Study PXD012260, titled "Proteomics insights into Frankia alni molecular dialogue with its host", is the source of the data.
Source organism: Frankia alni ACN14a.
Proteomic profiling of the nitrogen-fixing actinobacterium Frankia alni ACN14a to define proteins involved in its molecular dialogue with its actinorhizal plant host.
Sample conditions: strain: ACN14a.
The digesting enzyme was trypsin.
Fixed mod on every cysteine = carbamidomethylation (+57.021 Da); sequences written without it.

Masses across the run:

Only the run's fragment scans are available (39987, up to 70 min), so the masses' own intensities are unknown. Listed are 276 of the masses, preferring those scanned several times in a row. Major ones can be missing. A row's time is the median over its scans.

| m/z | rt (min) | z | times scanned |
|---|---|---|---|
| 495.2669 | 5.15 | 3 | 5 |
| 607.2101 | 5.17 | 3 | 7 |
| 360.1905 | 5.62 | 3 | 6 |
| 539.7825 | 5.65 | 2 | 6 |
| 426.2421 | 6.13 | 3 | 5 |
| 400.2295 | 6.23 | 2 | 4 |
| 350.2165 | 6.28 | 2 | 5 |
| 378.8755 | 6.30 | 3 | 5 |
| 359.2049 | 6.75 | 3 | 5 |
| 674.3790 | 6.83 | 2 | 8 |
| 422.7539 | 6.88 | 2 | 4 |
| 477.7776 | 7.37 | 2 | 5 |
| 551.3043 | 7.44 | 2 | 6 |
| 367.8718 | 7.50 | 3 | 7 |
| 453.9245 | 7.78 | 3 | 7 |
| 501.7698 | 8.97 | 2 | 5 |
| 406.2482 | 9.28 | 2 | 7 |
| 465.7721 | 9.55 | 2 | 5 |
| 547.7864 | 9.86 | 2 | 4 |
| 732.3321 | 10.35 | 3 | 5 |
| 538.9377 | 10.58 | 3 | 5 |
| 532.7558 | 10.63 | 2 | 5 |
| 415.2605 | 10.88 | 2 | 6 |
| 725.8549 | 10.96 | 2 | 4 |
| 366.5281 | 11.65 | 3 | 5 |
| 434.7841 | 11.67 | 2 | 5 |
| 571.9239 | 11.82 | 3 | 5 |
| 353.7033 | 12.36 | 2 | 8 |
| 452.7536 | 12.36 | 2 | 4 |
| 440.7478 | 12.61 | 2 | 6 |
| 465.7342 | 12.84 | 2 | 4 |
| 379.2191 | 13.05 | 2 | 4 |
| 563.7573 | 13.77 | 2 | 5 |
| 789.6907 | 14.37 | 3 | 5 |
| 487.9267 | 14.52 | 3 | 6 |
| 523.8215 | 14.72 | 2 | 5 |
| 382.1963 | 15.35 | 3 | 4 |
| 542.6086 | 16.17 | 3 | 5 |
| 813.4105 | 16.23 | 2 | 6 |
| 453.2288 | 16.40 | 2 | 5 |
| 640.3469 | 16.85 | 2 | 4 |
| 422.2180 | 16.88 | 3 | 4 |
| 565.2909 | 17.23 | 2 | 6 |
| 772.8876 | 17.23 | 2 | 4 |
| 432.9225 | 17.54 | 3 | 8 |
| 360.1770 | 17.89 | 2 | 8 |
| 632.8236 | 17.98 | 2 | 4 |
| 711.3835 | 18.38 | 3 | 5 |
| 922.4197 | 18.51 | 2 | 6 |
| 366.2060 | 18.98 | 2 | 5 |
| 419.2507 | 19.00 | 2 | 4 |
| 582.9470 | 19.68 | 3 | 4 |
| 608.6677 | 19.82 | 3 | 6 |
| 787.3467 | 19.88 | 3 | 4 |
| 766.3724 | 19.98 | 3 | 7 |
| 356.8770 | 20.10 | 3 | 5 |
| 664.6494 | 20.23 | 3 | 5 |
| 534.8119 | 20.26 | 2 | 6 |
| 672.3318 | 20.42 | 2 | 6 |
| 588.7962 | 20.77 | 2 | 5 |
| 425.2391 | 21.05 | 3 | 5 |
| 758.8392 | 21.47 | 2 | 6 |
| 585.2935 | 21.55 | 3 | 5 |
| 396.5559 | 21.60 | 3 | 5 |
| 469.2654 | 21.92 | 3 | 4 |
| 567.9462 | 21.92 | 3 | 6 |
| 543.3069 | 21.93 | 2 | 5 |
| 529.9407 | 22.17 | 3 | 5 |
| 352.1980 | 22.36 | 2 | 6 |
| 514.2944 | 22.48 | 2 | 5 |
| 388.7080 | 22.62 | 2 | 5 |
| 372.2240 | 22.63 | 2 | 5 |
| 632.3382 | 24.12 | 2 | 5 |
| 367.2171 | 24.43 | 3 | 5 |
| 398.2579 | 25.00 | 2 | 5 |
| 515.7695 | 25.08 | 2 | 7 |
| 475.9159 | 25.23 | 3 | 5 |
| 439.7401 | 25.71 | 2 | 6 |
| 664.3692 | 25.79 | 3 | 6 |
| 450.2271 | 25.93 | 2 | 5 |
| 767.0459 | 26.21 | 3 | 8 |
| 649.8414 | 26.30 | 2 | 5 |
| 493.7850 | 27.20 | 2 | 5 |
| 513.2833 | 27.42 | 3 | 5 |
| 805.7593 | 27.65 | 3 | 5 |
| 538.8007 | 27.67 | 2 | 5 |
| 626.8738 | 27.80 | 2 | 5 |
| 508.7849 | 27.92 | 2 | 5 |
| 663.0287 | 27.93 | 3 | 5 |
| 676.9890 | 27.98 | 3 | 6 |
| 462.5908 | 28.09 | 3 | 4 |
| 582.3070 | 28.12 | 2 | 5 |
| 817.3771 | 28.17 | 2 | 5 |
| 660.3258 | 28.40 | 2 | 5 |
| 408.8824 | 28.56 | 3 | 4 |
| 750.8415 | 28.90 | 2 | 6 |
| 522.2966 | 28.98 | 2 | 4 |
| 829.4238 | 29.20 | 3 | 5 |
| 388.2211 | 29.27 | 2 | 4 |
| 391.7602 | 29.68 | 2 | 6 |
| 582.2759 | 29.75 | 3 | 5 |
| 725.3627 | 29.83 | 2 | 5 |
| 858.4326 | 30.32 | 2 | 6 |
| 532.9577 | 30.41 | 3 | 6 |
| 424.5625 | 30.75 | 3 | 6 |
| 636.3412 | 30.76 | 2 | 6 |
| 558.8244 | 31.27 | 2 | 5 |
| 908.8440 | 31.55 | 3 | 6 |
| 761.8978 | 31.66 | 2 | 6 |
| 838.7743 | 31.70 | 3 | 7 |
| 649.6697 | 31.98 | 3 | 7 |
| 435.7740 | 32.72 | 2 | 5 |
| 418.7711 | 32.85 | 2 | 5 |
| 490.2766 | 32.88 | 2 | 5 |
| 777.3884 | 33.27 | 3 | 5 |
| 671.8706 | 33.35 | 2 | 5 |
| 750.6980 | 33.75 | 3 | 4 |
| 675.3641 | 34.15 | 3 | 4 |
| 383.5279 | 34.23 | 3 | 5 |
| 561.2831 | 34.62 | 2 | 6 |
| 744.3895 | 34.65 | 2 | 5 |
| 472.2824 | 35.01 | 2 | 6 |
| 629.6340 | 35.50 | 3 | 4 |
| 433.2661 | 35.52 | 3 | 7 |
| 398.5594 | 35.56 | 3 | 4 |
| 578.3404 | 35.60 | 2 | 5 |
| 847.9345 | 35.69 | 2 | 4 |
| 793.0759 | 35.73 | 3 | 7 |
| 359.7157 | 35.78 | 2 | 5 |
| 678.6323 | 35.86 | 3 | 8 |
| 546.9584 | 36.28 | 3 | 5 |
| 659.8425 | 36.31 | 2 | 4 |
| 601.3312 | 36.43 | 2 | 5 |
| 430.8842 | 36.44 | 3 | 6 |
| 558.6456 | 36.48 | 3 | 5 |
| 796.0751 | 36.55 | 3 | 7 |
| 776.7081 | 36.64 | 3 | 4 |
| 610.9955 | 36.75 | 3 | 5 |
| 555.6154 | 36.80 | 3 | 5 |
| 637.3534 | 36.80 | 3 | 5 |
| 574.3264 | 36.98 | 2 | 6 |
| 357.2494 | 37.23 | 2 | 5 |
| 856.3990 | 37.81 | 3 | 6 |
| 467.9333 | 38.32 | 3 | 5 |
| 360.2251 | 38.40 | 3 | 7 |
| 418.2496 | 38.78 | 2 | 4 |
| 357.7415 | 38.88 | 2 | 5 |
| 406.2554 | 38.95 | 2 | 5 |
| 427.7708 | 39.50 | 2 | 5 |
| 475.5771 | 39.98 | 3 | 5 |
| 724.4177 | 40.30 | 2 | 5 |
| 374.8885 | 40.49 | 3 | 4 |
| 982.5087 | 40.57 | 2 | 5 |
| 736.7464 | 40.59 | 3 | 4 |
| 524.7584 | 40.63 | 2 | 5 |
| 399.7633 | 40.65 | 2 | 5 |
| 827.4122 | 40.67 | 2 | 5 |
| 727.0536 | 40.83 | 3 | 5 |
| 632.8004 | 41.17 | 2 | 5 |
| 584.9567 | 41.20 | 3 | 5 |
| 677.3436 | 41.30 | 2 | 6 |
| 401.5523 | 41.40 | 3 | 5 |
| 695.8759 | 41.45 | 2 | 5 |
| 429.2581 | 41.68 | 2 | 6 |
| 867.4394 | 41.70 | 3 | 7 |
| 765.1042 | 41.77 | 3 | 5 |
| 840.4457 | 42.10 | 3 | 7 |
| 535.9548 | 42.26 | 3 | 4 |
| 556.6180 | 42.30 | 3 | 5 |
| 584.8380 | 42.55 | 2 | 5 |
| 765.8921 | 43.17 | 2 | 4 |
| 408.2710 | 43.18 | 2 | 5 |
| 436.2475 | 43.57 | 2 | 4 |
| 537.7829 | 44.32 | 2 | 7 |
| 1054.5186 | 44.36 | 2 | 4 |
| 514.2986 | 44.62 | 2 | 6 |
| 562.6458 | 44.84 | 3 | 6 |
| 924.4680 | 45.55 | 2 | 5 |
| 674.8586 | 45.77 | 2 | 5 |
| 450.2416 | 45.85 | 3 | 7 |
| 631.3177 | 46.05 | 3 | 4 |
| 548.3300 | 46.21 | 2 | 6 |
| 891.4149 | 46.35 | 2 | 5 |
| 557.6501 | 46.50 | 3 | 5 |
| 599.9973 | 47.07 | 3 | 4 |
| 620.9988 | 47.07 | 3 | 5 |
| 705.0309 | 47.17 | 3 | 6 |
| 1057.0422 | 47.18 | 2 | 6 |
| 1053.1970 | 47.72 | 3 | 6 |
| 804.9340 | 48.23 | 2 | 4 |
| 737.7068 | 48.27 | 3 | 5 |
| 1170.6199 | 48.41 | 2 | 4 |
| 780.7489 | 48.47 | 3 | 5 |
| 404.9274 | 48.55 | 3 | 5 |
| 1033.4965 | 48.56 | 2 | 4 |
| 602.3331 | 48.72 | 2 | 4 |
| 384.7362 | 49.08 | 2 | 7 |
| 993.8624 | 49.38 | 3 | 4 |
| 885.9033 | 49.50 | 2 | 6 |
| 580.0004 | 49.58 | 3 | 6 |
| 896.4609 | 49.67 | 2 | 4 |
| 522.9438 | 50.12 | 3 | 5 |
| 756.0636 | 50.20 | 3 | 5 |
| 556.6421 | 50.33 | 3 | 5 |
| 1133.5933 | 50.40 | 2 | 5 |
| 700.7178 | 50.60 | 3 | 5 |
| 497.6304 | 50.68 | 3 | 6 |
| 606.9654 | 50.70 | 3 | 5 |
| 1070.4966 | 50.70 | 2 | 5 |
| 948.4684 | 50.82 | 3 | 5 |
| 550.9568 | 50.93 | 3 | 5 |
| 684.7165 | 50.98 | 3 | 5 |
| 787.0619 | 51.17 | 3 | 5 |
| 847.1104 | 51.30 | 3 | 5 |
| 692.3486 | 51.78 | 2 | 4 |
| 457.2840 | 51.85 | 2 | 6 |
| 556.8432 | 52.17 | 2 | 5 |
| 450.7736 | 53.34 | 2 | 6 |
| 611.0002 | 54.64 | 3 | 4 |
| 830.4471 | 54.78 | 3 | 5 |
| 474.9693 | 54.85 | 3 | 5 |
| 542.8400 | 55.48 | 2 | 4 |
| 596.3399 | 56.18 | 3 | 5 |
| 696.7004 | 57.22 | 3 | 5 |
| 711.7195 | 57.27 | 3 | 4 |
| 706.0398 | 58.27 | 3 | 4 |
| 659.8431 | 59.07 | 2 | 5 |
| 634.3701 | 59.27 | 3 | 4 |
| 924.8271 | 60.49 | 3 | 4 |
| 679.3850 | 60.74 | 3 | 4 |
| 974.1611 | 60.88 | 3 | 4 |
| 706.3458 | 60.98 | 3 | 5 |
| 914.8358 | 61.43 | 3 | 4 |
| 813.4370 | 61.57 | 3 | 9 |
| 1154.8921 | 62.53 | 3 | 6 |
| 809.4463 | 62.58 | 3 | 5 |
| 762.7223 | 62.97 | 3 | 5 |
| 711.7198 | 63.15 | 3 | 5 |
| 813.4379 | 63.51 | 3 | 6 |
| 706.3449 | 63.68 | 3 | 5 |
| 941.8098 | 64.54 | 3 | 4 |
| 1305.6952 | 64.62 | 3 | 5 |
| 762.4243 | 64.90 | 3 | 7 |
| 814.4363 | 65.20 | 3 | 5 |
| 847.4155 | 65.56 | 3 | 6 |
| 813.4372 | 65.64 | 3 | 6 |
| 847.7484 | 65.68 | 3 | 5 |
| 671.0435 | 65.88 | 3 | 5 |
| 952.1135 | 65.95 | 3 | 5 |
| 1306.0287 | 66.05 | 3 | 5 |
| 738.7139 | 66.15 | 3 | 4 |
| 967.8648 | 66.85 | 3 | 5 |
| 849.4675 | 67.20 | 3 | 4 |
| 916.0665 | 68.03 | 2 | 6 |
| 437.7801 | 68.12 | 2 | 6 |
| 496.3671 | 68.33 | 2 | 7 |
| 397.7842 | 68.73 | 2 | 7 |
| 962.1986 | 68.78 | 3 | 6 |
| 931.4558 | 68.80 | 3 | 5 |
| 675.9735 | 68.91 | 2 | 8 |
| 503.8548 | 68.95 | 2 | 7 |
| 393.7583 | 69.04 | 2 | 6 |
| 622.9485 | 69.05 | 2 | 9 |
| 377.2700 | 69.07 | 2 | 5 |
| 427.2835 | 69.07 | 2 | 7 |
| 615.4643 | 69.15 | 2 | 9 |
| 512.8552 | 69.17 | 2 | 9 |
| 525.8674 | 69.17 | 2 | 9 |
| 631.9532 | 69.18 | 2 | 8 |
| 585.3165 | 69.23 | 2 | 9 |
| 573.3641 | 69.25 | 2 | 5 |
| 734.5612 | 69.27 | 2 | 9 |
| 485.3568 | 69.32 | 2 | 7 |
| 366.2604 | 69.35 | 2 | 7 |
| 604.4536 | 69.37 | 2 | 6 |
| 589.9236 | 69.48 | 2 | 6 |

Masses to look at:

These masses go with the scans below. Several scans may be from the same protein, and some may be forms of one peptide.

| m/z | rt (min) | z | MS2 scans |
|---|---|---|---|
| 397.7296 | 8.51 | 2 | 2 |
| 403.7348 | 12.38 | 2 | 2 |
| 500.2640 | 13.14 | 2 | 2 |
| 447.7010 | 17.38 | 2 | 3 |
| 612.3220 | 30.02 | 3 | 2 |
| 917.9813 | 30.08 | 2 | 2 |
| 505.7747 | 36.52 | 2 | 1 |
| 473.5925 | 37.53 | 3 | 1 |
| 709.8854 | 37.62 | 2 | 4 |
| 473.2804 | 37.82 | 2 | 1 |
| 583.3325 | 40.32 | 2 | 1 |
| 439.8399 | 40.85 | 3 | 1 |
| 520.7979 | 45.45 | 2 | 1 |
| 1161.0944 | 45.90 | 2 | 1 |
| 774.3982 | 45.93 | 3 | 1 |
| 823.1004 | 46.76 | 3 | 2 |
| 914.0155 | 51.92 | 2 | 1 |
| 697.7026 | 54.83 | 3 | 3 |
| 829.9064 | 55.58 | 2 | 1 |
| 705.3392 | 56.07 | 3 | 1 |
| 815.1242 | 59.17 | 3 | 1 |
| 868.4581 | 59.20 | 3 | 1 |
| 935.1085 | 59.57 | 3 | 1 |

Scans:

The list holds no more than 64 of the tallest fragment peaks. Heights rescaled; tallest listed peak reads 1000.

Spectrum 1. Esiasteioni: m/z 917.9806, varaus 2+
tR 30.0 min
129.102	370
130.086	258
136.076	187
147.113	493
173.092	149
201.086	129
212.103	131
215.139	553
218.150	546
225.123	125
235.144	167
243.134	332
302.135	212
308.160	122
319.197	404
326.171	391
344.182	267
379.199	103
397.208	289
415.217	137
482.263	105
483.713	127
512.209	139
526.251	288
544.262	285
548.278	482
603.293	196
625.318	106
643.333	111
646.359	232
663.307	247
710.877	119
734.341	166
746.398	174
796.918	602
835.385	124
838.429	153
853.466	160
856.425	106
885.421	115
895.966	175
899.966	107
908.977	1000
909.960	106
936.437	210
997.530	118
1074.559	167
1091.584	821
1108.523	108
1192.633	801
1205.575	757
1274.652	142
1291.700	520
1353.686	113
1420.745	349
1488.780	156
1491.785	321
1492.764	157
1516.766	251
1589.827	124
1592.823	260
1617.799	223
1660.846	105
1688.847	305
Fragment assignments: 908.977 (precursor-H2O++), 1091.584 (y10), 1192.633 (y11), 796.918 (y15++), 215.139 (a2), 218.150 (y2), 1291.700 (y12), 147.113 (y1), 319.197 (y3), 326.171 (b3-H2O), 129.102 (y1-H2O), 1420.745 (y13), 243.134 (b2), 1491.785 (y14), 1688.847 (b16), 397.208 (b4-H2O), 526.251 (b5-H2O), 544.262 (b5), 344.182 (b3), 1592.823 (y15), 130.086 (y1-NH3), 1516.766 (b14), 646.359 (y12++), 1617.799 (b15), 302.135 (internal-TAE), 136.076 (immonium Y), 746.398 (y14++), 1074.559 (y10-NH3), 853.466 (y16++), 1488.780 (a14), 838.429 (y8), 173.092 (internal-TA), 415.217 (b4), 201.086 (internal-AE), 225.123 (b2-H2O), 1589.827 (a15), 710.877 (y13++), 997.530 (b9), 643.333 (b6), 625.318 (b6-H2O), 482.263 (y4), 1660.846 (a16)
Sequence: ELTAEVTPRPATSYTAK (confidence 99%)
From: Sulfurtransferase (FRAAL0943, Q0RS56)

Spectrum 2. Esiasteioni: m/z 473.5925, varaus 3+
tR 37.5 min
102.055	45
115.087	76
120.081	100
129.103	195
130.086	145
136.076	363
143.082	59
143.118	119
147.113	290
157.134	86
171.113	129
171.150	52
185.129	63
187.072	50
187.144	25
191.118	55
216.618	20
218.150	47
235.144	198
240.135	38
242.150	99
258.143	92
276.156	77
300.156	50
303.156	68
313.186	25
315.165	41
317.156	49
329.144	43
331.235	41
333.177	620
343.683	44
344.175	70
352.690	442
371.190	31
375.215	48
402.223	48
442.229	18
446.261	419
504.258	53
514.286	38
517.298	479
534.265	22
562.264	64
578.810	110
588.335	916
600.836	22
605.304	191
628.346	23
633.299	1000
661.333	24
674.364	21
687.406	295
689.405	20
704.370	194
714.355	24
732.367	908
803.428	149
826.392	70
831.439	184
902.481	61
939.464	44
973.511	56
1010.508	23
Fragment assignments: 633.299 (b5), 588.335 (y6), 732.367 (b6), 333.177 (y3), 517.298 (y5), 446.261 (y4), 687.406 (y7), 147.113 (y1), 129.103 (y1-H2O), 704.370 (a6), 605.304 (a5), 831.439 (b7), 130.086 (y1-NH3), 171.113 (internal-VA), 143.118 (internal-VA-CO), 120.081 (immonium F), 242.150 (internal-VAA), 258.143 (y2-H2O), 157.134 (internal-AI-CO), 276.156 (y2), 115.087 (internal-AA-CO), 562.264 (internal-FREE), 185.129 (internal-AI), 902.481 (b8), 143.082 (internal-AA), 973.511 (b9), 191.118 (a2), 504.258 (b4), 300.156 (internal-IGE), 187.072 (internal-GE), 317.156 (b5++), 375.215 (b3), 102.055 (immonium E), 315.165 (y3-H2O), 371.190 (internal-AIGE), 313.186 (internal-AAIG), 714.355 (b6-H2O), 600.836 (y11++), 674.364 (y12++)
Sequence: AFREEVVAAIGEK (confidence 99%)
From: Sulfurtransferase (FRAAL0943, Q0RS56)

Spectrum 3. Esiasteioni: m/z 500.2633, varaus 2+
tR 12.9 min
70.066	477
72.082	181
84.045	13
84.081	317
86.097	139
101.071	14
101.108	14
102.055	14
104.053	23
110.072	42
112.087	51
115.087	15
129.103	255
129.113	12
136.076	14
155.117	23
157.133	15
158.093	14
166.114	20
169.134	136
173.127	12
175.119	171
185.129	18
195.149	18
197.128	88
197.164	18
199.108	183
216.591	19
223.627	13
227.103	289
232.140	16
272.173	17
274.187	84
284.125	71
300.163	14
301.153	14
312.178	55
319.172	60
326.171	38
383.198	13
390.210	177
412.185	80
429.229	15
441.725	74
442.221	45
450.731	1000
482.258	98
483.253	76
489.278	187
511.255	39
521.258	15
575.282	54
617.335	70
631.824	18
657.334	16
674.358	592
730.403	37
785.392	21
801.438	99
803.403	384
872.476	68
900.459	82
Fragment assignments: 450.731 (y9++), 674.358 (y7), 70.066 (immonium P), 803.403 (y8), 227.103 (internal-PE), 489.278 (y5), 199.108 (internal-PE-CO), 72.082 (immonium V), 390.210 (y4), 175.119 (y1), 169.134 (a2), 197.128 (b2), 900.459 (y9), 412.185 (internal-PEGQ), 483.253 (a5), 441.725 (y9-H2O++), 284.125 (internal-PEG), 617.335 (y6), 319.172 (y3), 112.087 (immonium R-NH3), 442.221 (y9-NH3++), 511.255 (b5), 326.171 (b3), 785.392 (y8-H2O), 657.334 (y7-NH3), 232.140 (y2), 158.093 (y1-NH3), 102.055 (immonium E), 300.163 (y6-H2O++), 101.071 (immonium Q), 84.045 (immonium E-H2O), 129.113 (immonium R)
Sequence: VPEGQVASGR (confidence 99%)
From: Penicillin-binding protein (FRAAL0627, Q0RT02)

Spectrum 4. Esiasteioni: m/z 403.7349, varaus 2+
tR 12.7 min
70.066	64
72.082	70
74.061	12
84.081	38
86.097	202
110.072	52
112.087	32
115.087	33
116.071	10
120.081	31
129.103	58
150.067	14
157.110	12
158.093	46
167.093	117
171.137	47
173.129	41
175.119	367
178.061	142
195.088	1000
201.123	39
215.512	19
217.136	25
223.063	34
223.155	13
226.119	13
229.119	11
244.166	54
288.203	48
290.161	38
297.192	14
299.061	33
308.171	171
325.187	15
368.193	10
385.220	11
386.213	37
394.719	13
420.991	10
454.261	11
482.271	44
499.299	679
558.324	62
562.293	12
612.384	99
Fragment assignments: 195.088 (b2), 499.299 (y5), 175.119 (y1), 86.097 (immonium L/I), 308.171 (b3), 167.093 (a2), 612.384 (y6), 72.082 (immonium V), 70.066 (immonium P), 110.072 (immonium H), 158.093 (y1-NH3), 482.271 (y5-NH3), 290.161 (b3-H2O), 112.087 (immonium R-NH3), 325.187 (internal-PGAV), 226.119 (internal-PGA), 157.110 (y1-H2O), 385.220 (y4-NH3)
Sequence: GHIPGAVR (confidence 90%)
From: Sulfurtransferase (FRAAL0943, Q0RS56)

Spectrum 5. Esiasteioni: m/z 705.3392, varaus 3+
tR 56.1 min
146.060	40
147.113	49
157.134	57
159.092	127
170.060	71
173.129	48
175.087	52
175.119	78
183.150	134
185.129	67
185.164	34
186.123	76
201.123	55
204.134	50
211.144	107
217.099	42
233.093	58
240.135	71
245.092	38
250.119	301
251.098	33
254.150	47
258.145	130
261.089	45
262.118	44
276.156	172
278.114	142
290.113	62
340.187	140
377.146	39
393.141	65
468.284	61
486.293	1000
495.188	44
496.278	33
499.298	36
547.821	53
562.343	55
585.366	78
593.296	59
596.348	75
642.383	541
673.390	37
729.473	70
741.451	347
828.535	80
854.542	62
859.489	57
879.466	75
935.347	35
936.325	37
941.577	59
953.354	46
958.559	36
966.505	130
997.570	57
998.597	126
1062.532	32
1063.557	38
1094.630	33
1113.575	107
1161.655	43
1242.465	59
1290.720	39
Fragment assignments: 486.293 (y4), 642.383 (y6), 741.451 (y7), 250.119 (a2), 276.156 (y2), 278.114 (b2), 340.187 (internal-PIE), 183.150 (internal-PI-CO), 258.145 (y2-H2O), 159.092 (immonium W), 998.597 (y10), 211.144 (internal-PI), 585.366 (y5), 393.141 (b3), 854.542 (y8), 468.284 (y4-H2O), 941.577 (y9), 1242.465 (b11-H2O), 201.123 (internal-SL), 147.113 (y1), 173.129 (internal-SL-CO), 254.150 (internal-GVP), 261.089 (b2-NH3), 1161.655 (y11), 935.347 (b8-H2O)
Sequence: NYDGSWTEYGSLVGVPIEK (confidence 99%)
From: Sulfurtransferase (FRAAL0943, Q0RS56)

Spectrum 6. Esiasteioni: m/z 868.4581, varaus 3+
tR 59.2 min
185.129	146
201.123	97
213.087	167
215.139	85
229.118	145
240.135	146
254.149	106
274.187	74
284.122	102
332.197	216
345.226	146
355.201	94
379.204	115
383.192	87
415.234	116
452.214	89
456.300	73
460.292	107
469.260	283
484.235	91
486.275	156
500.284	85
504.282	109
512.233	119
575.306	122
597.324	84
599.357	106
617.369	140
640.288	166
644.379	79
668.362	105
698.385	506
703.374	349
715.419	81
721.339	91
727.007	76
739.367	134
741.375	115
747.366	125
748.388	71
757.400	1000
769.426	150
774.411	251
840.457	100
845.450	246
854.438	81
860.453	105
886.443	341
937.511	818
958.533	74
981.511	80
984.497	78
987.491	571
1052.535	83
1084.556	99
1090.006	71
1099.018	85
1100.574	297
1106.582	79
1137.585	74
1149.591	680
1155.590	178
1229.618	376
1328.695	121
Fragment assignments: 937.511 (y9), 1149.591 (y11), 698.385 (y6), 469.260 (y9++), 1155.590 (b12), 769.426 (y7), 240.135 (internal-PAA), 741.375 (b8), 254.149 (b3-H2O), 284.122 (internal-DPA), 840.457 (y8), 1084.556 (b11), 355.201 (b4-H2O), 452.214 (internal-PDPAA), 500.284 (y4), 597.324 (internal-PGVTEI), 1052.535 (y10), 1137.585 (b12-H2O)
Sequence: ASLTDPGVTEIAWLPDPAAPTPLDR (confidence 90%)
From: Transcriptional regulator (Partial match) (FRAAL6235, Q0RCG6)

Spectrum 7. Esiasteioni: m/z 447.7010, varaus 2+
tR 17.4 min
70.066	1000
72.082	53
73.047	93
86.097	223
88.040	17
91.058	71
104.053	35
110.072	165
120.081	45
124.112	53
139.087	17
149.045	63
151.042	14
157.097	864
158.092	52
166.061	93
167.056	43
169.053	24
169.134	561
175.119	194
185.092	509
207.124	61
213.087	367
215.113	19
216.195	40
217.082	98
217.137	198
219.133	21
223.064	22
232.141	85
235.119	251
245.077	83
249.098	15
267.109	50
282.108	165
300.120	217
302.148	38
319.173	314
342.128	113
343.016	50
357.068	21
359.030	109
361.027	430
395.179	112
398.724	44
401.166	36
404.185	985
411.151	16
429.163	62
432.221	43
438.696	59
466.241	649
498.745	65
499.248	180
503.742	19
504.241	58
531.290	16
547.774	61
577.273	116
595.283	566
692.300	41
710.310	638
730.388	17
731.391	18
Fragment assignments: 70.066 (immonium P), 404.185 (y7++), 157.097 (a2), 466.241 (y4), 710.310 (y6), 595.283 (y5), 185.092 (b2), 213.087 (internal-PD), 319.173 (y3), 300.120 (b3), 175.119 (y1), 282.108 (b3-H2O), 577.273 (y5-H2O), 342.128 (internal-PDE), 395.179 (y7-H2O++), 217.082 (internal-DE-CO), 232.141 (y2), 245.077 (internal-DE), 429.163 (b4), 438.696 (precursor-H2O++), 158.092 (y1-NH3), 120.081 (immonium F), 692.300 (y6-H2O), 302.148 (y3-NH3), 401.166 (a4), 215.113 (y2-NH3), 88.040 (immonium D), 411.151 (b4-H2O)
Sequence: SPDEFSGR (confidence 99%)
From: Sulfurtransferase (FRAAL0943, Q0RS56)

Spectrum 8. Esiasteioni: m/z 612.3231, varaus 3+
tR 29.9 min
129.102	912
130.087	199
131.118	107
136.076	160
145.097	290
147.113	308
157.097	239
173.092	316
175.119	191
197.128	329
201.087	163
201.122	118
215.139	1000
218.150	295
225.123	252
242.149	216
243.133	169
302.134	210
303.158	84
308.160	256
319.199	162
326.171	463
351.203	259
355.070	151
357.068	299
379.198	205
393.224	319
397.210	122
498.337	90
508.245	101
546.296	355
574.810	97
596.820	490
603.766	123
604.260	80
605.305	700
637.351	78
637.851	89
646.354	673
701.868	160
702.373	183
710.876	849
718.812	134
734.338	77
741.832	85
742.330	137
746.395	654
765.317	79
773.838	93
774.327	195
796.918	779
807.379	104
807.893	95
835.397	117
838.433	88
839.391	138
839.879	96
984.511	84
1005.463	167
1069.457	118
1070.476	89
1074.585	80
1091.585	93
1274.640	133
Same neutral mass as scan 1, in a different charge state and at about the same time. The peaks in common include scan 1's y2, y3, y8, y10, y12++, y13++, y14++ and y15++.
Fragment assignments: 215.139 (a2), 129.102 (y1-H2O), 710.876 (y13++), 796.918 (y15++), 646.354 (y12++), 746.395 (y14++), 596.820 (y11++), 326.171 (b3-H2O), 546.296 (y10++), 173.092 (internal-TA), 147.113 (y1), 218.150 (y2), 145.097 (internal-TA-CO), 225.123 (b2-H2O), 302.134 (internal-TAE), 130.087 (y1-NH3), 702.373 (y13-H2O++ isotope), 243.133 (b2), 201.087 (internal-AE), 319.199 (y3), 136.076 (immonium Y), 701.868 (y13-H2O++), 397.210 (b4-H2O), 201.122 (y2-NH3), 1091.585 (y10), 637.851 (y12-H2O++ isotope), 838.433 (y8), 637.351 (y12-H2O++)
Sequence: ELTAEVTPRPATSYTAK (confidence 99%)
From: Sulfurtransferase (FRAAL0943, Q0RS56)
Likely co-fragmented peptide: GVLQTEHSM(+15.99)TEPDAFR, charge 3, m/z 611.95; its peaks: 157.097 (b2), 175.119 (y1), 393.224 (y3), 605.305 (y5), 835.397 (y7), 1069.457 (y9)

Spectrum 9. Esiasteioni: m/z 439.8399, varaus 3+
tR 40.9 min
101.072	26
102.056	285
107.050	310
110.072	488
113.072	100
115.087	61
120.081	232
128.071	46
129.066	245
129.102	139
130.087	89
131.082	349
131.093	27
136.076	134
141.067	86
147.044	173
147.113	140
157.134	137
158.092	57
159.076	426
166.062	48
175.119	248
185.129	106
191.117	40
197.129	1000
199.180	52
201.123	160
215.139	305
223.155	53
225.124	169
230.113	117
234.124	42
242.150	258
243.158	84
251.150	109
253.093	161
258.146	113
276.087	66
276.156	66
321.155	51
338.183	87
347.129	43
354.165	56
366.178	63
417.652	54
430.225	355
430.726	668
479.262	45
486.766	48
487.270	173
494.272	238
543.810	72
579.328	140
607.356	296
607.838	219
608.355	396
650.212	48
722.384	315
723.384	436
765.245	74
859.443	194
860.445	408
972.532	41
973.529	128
Fragment assignments: -
Sequence: no confident match

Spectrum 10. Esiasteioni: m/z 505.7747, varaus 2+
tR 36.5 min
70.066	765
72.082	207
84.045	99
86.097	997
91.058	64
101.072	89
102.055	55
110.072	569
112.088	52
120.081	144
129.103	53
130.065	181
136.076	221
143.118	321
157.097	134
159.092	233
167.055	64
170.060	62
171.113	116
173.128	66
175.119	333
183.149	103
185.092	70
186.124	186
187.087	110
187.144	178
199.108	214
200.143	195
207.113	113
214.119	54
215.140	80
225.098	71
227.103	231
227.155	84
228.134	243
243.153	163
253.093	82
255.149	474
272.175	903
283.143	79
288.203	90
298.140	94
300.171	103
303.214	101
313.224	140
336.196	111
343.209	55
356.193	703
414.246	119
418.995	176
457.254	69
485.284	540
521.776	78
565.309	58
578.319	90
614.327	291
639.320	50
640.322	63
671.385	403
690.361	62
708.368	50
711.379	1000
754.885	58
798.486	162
Fragment assignments: 711.379 (y7), 86.097 (immonium L/I), 272.175 (y2), 70.066 (immonium P), 356.193 (y7++), 485.284 (y5), 255.149 (y2-NH3), 175.119 (y1), 614.327 (y6), 159.092 (immonium W), 227.103 (internal-PE), 199.108 (internal-PE-CO), 414.246 (y4), 300.171 (b2), 84.045 (immonium E-H2O), 298.140 (internal-PEA), 343.209 (y3), 102.055 (immonium E), 214.119 (internal-AAA), 112.088 (immonium R-NH3)
Sequence: WLPEAAAPR (confidence 99%)
From: Penicillin-binding protein (FRAAL0627, Q0RT02)

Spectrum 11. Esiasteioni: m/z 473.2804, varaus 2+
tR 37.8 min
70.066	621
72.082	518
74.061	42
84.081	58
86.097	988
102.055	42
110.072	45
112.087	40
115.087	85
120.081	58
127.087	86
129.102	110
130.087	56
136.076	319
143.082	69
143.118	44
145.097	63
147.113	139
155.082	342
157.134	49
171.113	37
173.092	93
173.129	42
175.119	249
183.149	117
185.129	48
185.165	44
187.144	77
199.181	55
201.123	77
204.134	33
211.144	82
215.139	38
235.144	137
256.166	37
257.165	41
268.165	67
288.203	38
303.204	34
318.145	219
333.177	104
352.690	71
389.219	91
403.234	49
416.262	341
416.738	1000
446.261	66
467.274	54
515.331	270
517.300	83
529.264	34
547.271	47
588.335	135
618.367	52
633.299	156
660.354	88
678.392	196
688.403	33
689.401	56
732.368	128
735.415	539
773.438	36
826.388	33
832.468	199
Fragment assignments: 416.738 (y8++), 86.097 (immonium L/I), 70.066 (immonium P), 735.415 (y7), 72.082 (immonium V), 155.082 (internal-PG), 416.262 (y4), 136.076 (immonium Y), 515.331 (y5), 175.119 (y1), 318.145 (internal-PGY), 832.468 (y8), 678.392 (y6), 183.149 (a2), 127.087 (internal-PG-CO), 211.144 (b2), 268.165 (b3), 157.134 (internal-AL-CO), 185.129 (internal-AL), 112.087 (immonium R-NH3), 288.203 (y2)
Sequence: IPGYVGALR (confidence 99%)
From: Penicillin-binding protein (FRAAL0627, Q0RT02)
Likely co-fragmented peptide: ATLLEDVGK, charge 2, m/z 473.26; its peaks: 147.113 (y1), 173.092 (b2), 204.134 (y2), 303.204 (y3), 547.271 (y5), 660.354 (y6), 773.438 (y7)

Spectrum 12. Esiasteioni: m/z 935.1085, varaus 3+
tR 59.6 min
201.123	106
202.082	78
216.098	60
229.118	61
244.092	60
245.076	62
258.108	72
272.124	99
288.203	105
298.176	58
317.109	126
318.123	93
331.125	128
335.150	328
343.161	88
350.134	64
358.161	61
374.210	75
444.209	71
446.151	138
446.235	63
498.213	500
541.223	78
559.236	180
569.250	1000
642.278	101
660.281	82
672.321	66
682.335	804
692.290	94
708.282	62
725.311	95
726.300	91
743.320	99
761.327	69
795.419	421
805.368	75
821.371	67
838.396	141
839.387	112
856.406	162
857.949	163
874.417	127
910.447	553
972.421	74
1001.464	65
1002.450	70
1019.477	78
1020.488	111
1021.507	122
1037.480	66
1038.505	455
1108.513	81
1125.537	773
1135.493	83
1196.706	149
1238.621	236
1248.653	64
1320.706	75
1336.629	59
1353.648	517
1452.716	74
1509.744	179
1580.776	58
Fragment assignments: 569.250 (y4), 682.335 (y5), 1125.537 (y9), 910.447 (y7), 1353.648 (y11), 498.213 (y3), 1038.505 (y8), 795.419 (y6), 335.150 (y2), 1238.621 (y10), 559.236 (b5), 1509.744 (y13), 856.406 (b8-H2O), 446.151 (b4), 331.125 (internal-SQD), 874.417 (b8), 317.109 (b3), 1020.488 (y8-H2O), 201.123 (internal-LS), 642.278 (b6-H2O), 743.320 (b7-H2O), 272.124 (internal-GVD), 318.123 (y2-NH3), 343.161 (internal-AGVD), 660.281 (b6), 1108.513 (y9-NH3), 541.223 (b5-H2O), 202.082 (b2), 1019.477 (b9-H2O), 1452.716 (y12), 258.108 (internal-GEA), 444.209 (internal-DLSQ), 761.327 (b7), 1037.480 (b9), 350.134 (internal-YGE), 245.076 (internal-DE), 229.118 (internal-DL), 358.161 (internal-DEL), 244.092 (internal-QD), 216.098 (internal-SQ), 1336.629 (y11-NH3), 1580.776 (y14)
Sequence: SNDELTTLYGEAGVDLSQDIIAYCR (confidence 99%)
From: Sulfurtransferase (FRAAL0943, Q0RS56)

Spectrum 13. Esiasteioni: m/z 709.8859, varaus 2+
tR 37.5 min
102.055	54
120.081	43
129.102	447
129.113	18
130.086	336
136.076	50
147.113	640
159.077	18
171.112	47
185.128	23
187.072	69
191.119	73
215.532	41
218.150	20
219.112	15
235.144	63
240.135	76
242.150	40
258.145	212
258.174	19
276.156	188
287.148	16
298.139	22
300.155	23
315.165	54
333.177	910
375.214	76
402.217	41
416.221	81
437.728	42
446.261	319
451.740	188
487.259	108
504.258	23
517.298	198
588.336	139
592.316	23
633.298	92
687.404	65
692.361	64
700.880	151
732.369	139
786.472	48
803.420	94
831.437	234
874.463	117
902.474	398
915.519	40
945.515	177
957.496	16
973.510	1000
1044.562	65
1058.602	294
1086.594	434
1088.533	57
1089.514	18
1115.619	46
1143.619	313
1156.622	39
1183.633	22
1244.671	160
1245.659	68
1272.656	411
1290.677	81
The same neutral mass as scan 2, at another charge and at about the same time. Recurring here: that scan's b9, y1, y2, y3, y4, y5, y6 and y7.
Fragment assignments: 973.510 (b9), 333.177 (y3), 147.113 (y1), 129.102 (y1-H2O), 1086.594 (b10), 1272.656 (b12), 902.474 (b8), 130.086 (y1-NH3), 446.261 (y4), 1143.619 (b11), 1058.602 (a10), 831.437 (b7), 258.145 (y2-H2O), 517.298 (y5), 451.740 (b8++), 276.156 (y2), 945.515 (a9), 1244.671 (a12), 700.880 (precursor-H2O++), 588.336 (y6), 732.369 (b6), 487.259 (b9++), 633.298 (b5), 416.221 (b7++), 375.214 (b3), 191.119 (a2), 187.072 (internal-GE), 1044.562 (y10), 687.404 (y7), 102.055 (immonium E), 315.165 (y3-H2O), 786.472 (y8), 171.112 (internal-VA), 1115.619 (a11), 120.081 (immonium F), 915.519 (y9), 242.150 (internal-VAA), 185.128 (internal-AI), 504.258 (b4), 592.316 (y11-NH3++), 300.155 (internal-IGE), 1183.633 (y11-NH3), 159.077 (internal-GE-CO), 129.113 (immonium R), 219.112 (b2)
Sequence: AFREEVVAAIGEK (confidence 99%)
From: Sulfurtransferase (FRAAL0943, Q0RS56)

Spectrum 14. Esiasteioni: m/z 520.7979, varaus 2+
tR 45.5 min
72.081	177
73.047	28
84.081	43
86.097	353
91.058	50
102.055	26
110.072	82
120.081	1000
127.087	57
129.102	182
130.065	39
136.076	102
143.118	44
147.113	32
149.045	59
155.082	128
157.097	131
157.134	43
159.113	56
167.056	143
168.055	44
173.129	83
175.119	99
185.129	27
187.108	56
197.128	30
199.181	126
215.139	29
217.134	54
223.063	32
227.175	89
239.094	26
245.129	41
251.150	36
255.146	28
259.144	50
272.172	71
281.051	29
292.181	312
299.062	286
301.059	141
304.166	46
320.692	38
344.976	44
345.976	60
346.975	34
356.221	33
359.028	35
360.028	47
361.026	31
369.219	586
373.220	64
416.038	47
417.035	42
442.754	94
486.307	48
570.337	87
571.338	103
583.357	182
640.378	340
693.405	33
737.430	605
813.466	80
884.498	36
Fragment assignments: 120.081 (immonium F), 737.430 (y7), 369.219 (y7++), 86.097 (immonium L/I), 640.378 (y6), 292.181 (y5++), 129.102 (a2), 583.357 (y5), 72.081 (immonium V), 157.097 (b2), 155.082 (internal-PG), 175.119 (y1), 442.754 (y8++), 272.172 (y2), 373.220 (y3), 127.087 (internal-PG-CO), 217.134 (internal-FP-CO), 486.307 (y4), 304.166 (b3), 245.129 (internal-FP), 320.692 (y6++), 884.498 (y8), 197.128 (internal-LT-H2O), 215.139 (internal-LT), 255.146 (y2-NH3)
Sequence: GVFPGPLTPR (confidence 99%)
From: Penicillin-binding protein (FRAAL0627, Q0RT02)

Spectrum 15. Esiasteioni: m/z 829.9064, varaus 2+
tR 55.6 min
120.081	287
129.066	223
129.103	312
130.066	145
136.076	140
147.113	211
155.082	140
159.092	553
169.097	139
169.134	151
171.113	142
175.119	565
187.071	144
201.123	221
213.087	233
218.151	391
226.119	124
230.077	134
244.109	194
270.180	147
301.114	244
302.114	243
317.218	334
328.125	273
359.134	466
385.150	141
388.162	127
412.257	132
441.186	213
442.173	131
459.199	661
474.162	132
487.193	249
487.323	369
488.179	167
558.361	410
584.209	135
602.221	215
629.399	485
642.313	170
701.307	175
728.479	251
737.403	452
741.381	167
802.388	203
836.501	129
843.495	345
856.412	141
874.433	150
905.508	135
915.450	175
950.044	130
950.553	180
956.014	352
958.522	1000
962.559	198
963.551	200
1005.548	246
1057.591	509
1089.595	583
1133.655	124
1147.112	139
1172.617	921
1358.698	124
Fragment assignments: 958.522 (y10), 1172.617 (y12), 459.199 (a5), 159.092 (immonium W), 1057.591 (y11), 629.399 (y7), 359.134 (internal-DGW), 558.361 (y6), 218.151 (y2), 487.323 (y5), 843.495 (y9), 317.218 (y3), 129.103 (y1-H2O), 487.193 (b5), 301.114 (b4), 302.114 (internal-WD), 129.066 (b2), 201.123 (y2-NH3), 602.221 (b6), 147.113 (y1), 244.109 (internal-GW), 270.180 (internal-GLV), 171.113 (internal-VA), 584.209 (b6-H2O), 230.077 (internal-GDG), 474.162 (internal-DGWD), 1358.698 (y13)
Sequence: AGDGWDVDDVAAGLVAK (confidence 99%)
From: Transcriptional regulator (Partial match) (FRAAL6235, Q0RCG6)

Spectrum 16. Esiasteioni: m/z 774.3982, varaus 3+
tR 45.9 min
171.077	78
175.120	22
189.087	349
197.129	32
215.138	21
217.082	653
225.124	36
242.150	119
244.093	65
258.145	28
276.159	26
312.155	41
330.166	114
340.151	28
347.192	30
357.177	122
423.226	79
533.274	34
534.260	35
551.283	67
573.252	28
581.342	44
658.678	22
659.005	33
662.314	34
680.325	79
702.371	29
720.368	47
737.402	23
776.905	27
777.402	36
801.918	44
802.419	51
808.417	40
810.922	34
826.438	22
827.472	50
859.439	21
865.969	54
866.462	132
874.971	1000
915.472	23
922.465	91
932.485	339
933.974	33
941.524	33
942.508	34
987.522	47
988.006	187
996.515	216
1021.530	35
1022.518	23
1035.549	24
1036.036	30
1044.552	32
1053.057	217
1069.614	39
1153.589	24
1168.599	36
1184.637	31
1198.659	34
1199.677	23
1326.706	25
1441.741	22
Fragment assignments: 874.971 (y14++), 217.082 (b2), 189.087 (a2), 932.485 (y15++), 1053.057 (y17++), 996.515 (y16++), 988.006 (y16-NH3++), 866.462 (y14-NH3++), 357.177 (internal-LQD), 242.150 (internal-LQ), 330.166 (b3), 922.465 (y7), 680.325 (y5), 423.226 (y3), 551.283 (y4), 244.093 (internal-QD), 865.969 (y14-H2O++), 720.368 (y11++), 581.342 (internal-PVIRD), 312.155 (b3-H2O), 808.417 (y6), 1168.599 (y9), 777.402 (y12++ isotope), 1021.530 (y8), 534.260 (y4-NH3), 533.274 (y4-H2O), 662.314 (y5-H2O), 1044.552 (y17-NH3++), 197.129 (internal-PV), 702.371 (y17+++), 573.252 (b5), 258.145 (y2-H2O), 776.905 (y12++), 276.159 (y2), 1153.589 (b10), 826.438 (y13++)
Sequence: SELQDPVIRDFVNKEQFEK (confidence 99%)
From: Sulfurtransferase (FRAAL0943, Q0RS56)

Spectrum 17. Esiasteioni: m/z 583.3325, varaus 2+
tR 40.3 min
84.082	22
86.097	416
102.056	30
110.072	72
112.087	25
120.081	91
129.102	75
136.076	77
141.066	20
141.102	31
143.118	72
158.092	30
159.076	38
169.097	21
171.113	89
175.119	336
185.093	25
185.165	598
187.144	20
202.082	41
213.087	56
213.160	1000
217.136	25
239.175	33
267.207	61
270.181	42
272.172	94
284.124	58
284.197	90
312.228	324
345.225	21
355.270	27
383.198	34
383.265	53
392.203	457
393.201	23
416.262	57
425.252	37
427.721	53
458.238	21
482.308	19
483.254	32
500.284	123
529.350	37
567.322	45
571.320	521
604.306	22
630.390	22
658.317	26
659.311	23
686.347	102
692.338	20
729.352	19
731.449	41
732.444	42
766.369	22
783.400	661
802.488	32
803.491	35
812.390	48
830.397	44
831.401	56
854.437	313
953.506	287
Fragment assignments: 213.160 (b2), 783.400 (y7), 185.165 (a2), 571.320 (y5), 392.203 (y7++), 86.097 (immonium L/I), 175.119 (y1), 312.228 (b3), 854.437 (y8), 953.506 (y9), 500.284 (y4), 686.347 (y6), 284.197 (internal-LVA), 171.113 (internal-VA), 143.118 (internal-VA-CO), 284.124 (internal-APD), 213.087 (internal-PD), 427.721 (y8++), 383.265 (b4), 383.198 (y7-H2O++), 483.254 (y4-NH3), 141.102 (internal-AP-CO), 158.092 (y1-NH3), 355.270 (a4), 185.093 (internal-PD-CO), 112.087 (immonium R-NH3), 766.369 (y7-NH3), 169.097 (internal-AP)
Sequence: VLVAPDAPLDR (confidence 99%)
From: Penicillin-binding protein (FRAAL0627, Q0RT02)

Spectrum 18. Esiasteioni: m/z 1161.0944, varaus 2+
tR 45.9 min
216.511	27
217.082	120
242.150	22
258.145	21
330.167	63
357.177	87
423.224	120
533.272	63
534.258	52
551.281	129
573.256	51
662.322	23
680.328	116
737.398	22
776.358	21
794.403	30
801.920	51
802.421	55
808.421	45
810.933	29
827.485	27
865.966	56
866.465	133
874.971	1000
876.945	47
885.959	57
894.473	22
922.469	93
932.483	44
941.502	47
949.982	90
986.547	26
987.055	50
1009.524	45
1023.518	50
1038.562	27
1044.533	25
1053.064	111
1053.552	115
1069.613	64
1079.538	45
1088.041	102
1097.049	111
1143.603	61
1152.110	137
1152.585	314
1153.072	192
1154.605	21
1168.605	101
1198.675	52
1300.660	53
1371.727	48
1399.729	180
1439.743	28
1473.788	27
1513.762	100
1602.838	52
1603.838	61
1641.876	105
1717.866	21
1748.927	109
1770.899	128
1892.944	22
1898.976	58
Same neutral mass as scan 16, in a different charge state and at about the same time. Recurring here: that scan's y4, y5, y6, y7, y9, y14++, y15++ and y17++.
Fragment assignments: 874.971 (y14++), 1152.585 (precursor-NH3++), 1399.729 (b12), 1152.110 (precursor-H2O++), 866.465 (y14-NH3++), 551.281 (y4), 1770.899 (b15), 217.082 (b2), 423.224 (y3), 680.328 (y5), 1053.064 (y17++), 1748.927 (y14), 1641.876 (b14), 1088.041 (b18++), 1168.605 (y9), 1513.762 (b13), 922.469 (y7), 949.982 (b16++), 357.177 (internal-LQD), 533.272 (y4-H2O), 330.167 (b3), 1898.976 (b16), 885.959 (b15++), 865.966 (y14-H2O++), 1300.660 (b11), 534.258 (y4-NH3), 573.256 (b5), 1023.518 (b17++), 1371.727 (a12), 876.945 (b15-H2O++), 808.421 (y6), 1079.538 (b18-NH3++), 932.483 (y15++), 1439.743 (y11), 1038.562 (b9), 1044.533 (y17-NH3++), 662.322 (y5-H2O), 242.150 (internal-LQ), 258.145 (y2-H2O)
Sequence: SELQDPVIRDFVNKEQFEK (confidence 99%)
From: Sulfurtransferase (FRAAL0943, Q0RS56)

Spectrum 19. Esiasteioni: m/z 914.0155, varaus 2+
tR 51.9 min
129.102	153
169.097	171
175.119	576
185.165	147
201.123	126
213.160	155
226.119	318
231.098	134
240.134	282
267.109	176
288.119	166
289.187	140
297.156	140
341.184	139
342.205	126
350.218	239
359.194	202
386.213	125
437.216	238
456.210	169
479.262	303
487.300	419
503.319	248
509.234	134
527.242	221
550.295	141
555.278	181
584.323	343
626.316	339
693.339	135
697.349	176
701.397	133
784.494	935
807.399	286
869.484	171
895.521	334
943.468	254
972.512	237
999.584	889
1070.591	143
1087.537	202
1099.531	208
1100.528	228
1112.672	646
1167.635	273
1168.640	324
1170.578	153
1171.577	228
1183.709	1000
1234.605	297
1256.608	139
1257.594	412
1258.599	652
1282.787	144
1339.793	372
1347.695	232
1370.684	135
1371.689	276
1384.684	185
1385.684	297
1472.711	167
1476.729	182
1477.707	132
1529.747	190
Fragment assignments: 1183.709 (y12), 784.494 (y8), 999.584 (y10), 1112.672 (y11), 1339.793 (y14), 626.316 (b7-H2O), 895.521 (y9-NH3), 240.134 (b3-H2O), 503.319 (y5), 527.242 (b6-H2O), 359.194 (b4), 697.349 (b8-H2O), 869.484 (y18-H2O++), 288.119 (internal-TEG), 129.102 (y1-H2O), 1282.787 (y13), 297.156 (internal-QPA), 289.187 (y3), 341.184 (b4-H2O), 201.123 (y2-NH3)
Sequence: ASVTEGVALSQPALTLAAK (confidence 99%)
From: Transcriptional regulator (Partial match) (FRAAL6235, Q0RCG6)

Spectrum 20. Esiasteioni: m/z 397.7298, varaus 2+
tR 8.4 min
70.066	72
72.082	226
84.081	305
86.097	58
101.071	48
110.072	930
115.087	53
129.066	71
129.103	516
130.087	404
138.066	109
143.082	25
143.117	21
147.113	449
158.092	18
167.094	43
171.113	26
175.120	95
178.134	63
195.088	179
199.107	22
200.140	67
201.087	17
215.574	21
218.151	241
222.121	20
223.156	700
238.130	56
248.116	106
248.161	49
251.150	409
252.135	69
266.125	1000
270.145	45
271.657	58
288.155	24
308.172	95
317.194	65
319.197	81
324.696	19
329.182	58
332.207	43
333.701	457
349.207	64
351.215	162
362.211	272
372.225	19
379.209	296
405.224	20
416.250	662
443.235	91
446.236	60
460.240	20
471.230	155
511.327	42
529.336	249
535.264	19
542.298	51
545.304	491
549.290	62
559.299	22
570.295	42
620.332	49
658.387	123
Fragment assignments: 266.125 (b3), 110.072 (immonium H), 416.250 (y4), 129.103 (y1-H2O), 333.701 (y6++), 147.113 (y1), 130.087 (y1-NH3), 84.081 (immonium K-NH3), 379.209 (b4), 362.211 (y7++), 529.336 (y5), 218.151 (y2), 195.088 (internal-GH), 351.215 (a4), 248.116 (b3-H2O), 308.172 (internal-GHI), 319.197 (y3), 70.066 (immonium P), 129.066 (b2), 252.135 (internal-PTA-H2O), 200.140 (y2-H2O), 86.097 (immonium L/I), 238.130 (a3), 101.071 (a2), 270.145 (internal-PTA), 167.094 (internal-GH-CO), 511.327 (y5-H2O), 171.113 (internal-PT-CO), 199.107 (internal-PT), 559.299 (b6-H2O), 405.224 (internal-GHIP), 324.696 (y6-H2O++)
Sequence: AGHIPTAK (confidence 99%)
From: Sulfurtransferase (FRAAL0943, Q0RS56)
Likely co-fragmented peptide: HLVEAAR, charge 2, m/z 398.23; its peaks: 175.120 (y1), 251.150 (b2), 317.194 (y3), 446.236 (y4), 545.304 (y5), 658.387 (y6)

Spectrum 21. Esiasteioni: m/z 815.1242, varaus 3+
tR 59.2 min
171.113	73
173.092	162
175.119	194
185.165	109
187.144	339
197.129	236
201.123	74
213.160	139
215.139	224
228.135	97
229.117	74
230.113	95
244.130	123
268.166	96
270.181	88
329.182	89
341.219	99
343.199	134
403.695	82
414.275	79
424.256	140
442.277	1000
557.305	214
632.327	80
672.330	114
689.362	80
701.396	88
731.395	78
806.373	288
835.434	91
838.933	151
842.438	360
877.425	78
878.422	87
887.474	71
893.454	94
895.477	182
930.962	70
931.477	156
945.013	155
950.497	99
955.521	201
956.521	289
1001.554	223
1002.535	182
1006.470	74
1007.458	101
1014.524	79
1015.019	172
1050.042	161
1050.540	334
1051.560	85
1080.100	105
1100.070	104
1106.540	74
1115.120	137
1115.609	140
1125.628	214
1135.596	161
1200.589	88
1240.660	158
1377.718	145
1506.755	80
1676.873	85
Fragment assignments: 442.277 (y4), 842.438 (y8), 187.144 (a2), 197.129 (b2-H2O), 215.139 (b2), 1001.554 (b20++), 557.305 (y5), 1125.628 (y11), 955.521 (y9), 175.119 (y1), 895.477 (y17++), 173.092 (internal-TA), 1240.660 (y12), 945.013 (y18++), 838.933 (y16++), 1377.718 (y13), 424.256 (b5-H2O), 213.160 (internal-VL), 1115.120 (y22++), 343.199 (b4), 672.330 (y6), 185.165 (internal-VL-CO), 341.219 (internal-AGVL), 228.135 (internal-AGV), 268.166 (b3-H2O), 230.113 (internal-TAG), 329.182 (internal-TAGV), 270.181 (internal-GVL), 1676.873 (y16), 1506.755 (y14), 689.362 (y13++), 201.123 (internal-LD-CO), 229.117 (internal-LD), 171.113 (internal-LG)
Sequence: LTAGVLVLGLEHDGLLGLDDPVAR (confidence 99%)
From: Penicillin-binding protein (FRAAL0627, Q0RT02)

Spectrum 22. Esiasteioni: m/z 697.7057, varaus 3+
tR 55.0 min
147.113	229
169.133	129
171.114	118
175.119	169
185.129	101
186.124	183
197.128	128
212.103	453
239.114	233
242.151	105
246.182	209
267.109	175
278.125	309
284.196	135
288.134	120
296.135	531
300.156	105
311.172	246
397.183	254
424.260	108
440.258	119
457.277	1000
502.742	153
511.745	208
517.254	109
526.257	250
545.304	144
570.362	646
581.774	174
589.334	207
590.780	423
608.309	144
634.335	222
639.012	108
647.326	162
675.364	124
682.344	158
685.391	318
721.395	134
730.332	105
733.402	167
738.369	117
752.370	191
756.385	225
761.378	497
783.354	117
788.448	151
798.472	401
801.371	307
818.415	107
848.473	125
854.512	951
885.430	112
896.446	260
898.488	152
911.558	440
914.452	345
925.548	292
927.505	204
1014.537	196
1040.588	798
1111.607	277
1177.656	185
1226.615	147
Fragment assignments: 457.277 (y4), 570.362 (y5), 296.135 (b3), 761.378 (b13++), 212.103 (internal-PN), 911.558 (y8), 590.780 (b10++), 798.472 (y7), 914.452 (b8), 685.391 (y6), 278.125 (b3-H2O), 801.371 (b7), 896.446 (b8-H2O), 397.183 (b4), 526.257 (b9++), 311.172 (internal-PNV), 239.114 (internal-HT), 147.113 (y1), 246.182 (y2), 589.334 (y10++), 752.370 (b13-H2O++), 1177.656 (y10), 267.109 (internal-HE), 581.774 (b10-H2O++), 647.326 (b11++), 898.488 (y15++), 288.134 (internal-TW), 783.354 (b7-H2O), 517.254 (b9-H2O++), 730.332 (b6), 185.129 (internal-AL)
Sequence: SAHTWFALHELLDLPNVK (confidence 99%)
From: Sulfurtransferase (FRAAL0943, Q0RS56)

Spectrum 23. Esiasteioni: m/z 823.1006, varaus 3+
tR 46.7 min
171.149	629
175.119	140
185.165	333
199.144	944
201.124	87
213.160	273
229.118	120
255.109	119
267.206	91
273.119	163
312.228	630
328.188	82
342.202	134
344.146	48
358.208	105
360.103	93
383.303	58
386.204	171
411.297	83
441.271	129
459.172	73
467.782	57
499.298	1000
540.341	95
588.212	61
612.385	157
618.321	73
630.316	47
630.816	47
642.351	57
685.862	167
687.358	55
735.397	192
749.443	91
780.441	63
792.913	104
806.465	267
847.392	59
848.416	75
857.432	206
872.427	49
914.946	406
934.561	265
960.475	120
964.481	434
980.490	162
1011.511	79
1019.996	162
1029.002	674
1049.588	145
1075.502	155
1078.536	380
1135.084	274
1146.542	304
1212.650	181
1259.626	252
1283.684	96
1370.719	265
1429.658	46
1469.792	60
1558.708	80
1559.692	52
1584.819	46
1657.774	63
Relative to scan 4, this peptide measures about 1660.82 Da heavier. Shared peaks include that scan's y1, y5 and y6.
Fragment assignments: 499.298 (y5), 199.144 (b2), 1029.002 (y19++), 312.228 (b3), 171.149 (a2), 964.481 (y18++), 914.946 (y17++), 1078.536 (y20++), 185.165 (internal-VL-CO), 1135.084 (y21++), 213.160 (internal-VL), 806.465 (y8), 1370.719 (y13), 934.561 (y9), 857.432 (y16++), 735.397 (y14++), 1212.650 (y11), 685.862 (y13++), 980.490 (b9-H2O), 1019.996 (y19-H2O++), 612.385 (y6), 1049.588 (y10), 175.119 (y1), 342.202 (internal-LVE), 441.271 (internal-VLVE), 229.118 (internal-VE), 792.913 (y15++), 1283.684 (y12), 540.341 (b5), 360.103 (internal-DED), 749.443 (y7), 201.124 (internal-VE-CO), 411.297 (b4), 328.188 (internal-VEV), 459.172 (internal-VDED), 1469.792 (y14), 383.303 (a4), 642.351 (y12++), 467.782 (y9++), 344.146 (internal-EVD), 1584.819 (y15)
Sequence: VVLVEVDEDVSAYDKGHIPGAVR (confidence 99%)
From: Sulfurtransferase (FRAAL0943, Q0RS56)

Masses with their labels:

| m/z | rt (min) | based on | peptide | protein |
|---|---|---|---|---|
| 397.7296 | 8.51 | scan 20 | AGHIPTAK | Sulfurtransferase (Q0RS56) |
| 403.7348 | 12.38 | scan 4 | GHIPGAVR | Sulfurtransferase (Q0RS56) |
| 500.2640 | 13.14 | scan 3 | VPEGQVASGR | Penicillin-binding protein (Q0RT02) |
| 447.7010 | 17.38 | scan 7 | SPDEFSGR | Sulfurtransferase (Q0RS56) |
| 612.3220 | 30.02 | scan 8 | ELTAEVTPRPATSYTAK | Sulfurtransferase (Q0RS56) |
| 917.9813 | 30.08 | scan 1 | ELTAEVTPRPATSYTAK | Sulfurtransferase (Q0RS56) |
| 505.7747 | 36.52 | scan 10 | WLPEAAAPR | Penicillin-binding protein (Q0RT02) |
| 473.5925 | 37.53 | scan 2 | AFREEVVAAIGEK | Sulfurtransferase (Q0RS56) |
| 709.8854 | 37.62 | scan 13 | AFREEVVAAIGEK | Sulfurtransferase (Q0RS56) |
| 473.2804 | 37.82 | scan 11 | IPGYVGALR | Penicillin-binding protein (Q0RT02) |
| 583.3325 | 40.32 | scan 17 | VLVAPDAPLDR | Penicillin-binding protein (Q0RT02) |
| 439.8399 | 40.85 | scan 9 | unlabelled | - |
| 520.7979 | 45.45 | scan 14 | GVFPGPLTPR | Penicillin-binding protein (Q0RT02) |
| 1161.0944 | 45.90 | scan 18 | SELQDPVIRDFVNKEQFEK | Sulfurtransferase (Q0RS56) |
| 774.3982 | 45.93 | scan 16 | SELQDPVIRDFVNKEQFEK | Sulfurtransferase (Q0RS56) |
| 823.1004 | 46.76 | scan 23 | VVLVEVDEDVSAYDKGHIPGAVR | Sulfurtransferase (Q0RS56) |
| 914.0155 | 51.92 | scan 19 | ASVTEGVALSQPALTLAAK | Transcriptional regulator (Partial match) (Q0RCG6) |
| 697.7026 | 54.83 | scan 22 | SAHTWFALHELLDLPNVK | Sulfurtransferase (Q0RS56) |
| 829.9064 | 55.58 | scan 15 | AGDGWDVDDVAAGLVAK | Transcriptional regulator (Partial match) (Q0RCG6) |
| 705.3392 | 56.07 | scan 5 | NYDGSWTEYGSLVGVPIEK | Sulfurtransferase (Q0RS56) |
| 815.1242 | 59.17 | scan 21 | LTAGVLVLGLEHDGLLGLDDPVAR | Penicillin-binding protein (Q0RT02) |
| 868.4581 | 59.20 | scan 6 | ASLTDPGVTEIAWLPDPAAPTPLDR | Transcriptional regulator (Partial match) (Q0RCG6) |
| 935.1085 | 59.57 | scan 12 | SNDELTTLYGEAGVDLSQDIIAYCR | Sulfurtransferase (Q0RS56) |

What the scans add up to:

- Scans 1, 2, 4, 5, 7, 8, 12, 13, 16, 18, 20, 22 and 23: 10 peptides of Sulfurtransferase (FRAAL0943, Q0RS56). These scans cover residues 16-38, 43-61, 116-132, 140-152, 159-166, 181-188, 204-228 and 233-269 of its 271 residues.
- Scans 3, 10, 11, 14, 17 and 21: 6 peptides of Penicillin-binding protein (FRAAL0627, Q0RT02). These scans cover residues 24-42, 78-121 and 158-167 of its 391 residues.
- Scans 6, 15 and 19: 3 peptides of Transcriptional regulator (Partial match) (FRAAL6235, Q0RCG6). These scans cover residues 78-102, 208-224 and 259-277 of its 454 residues.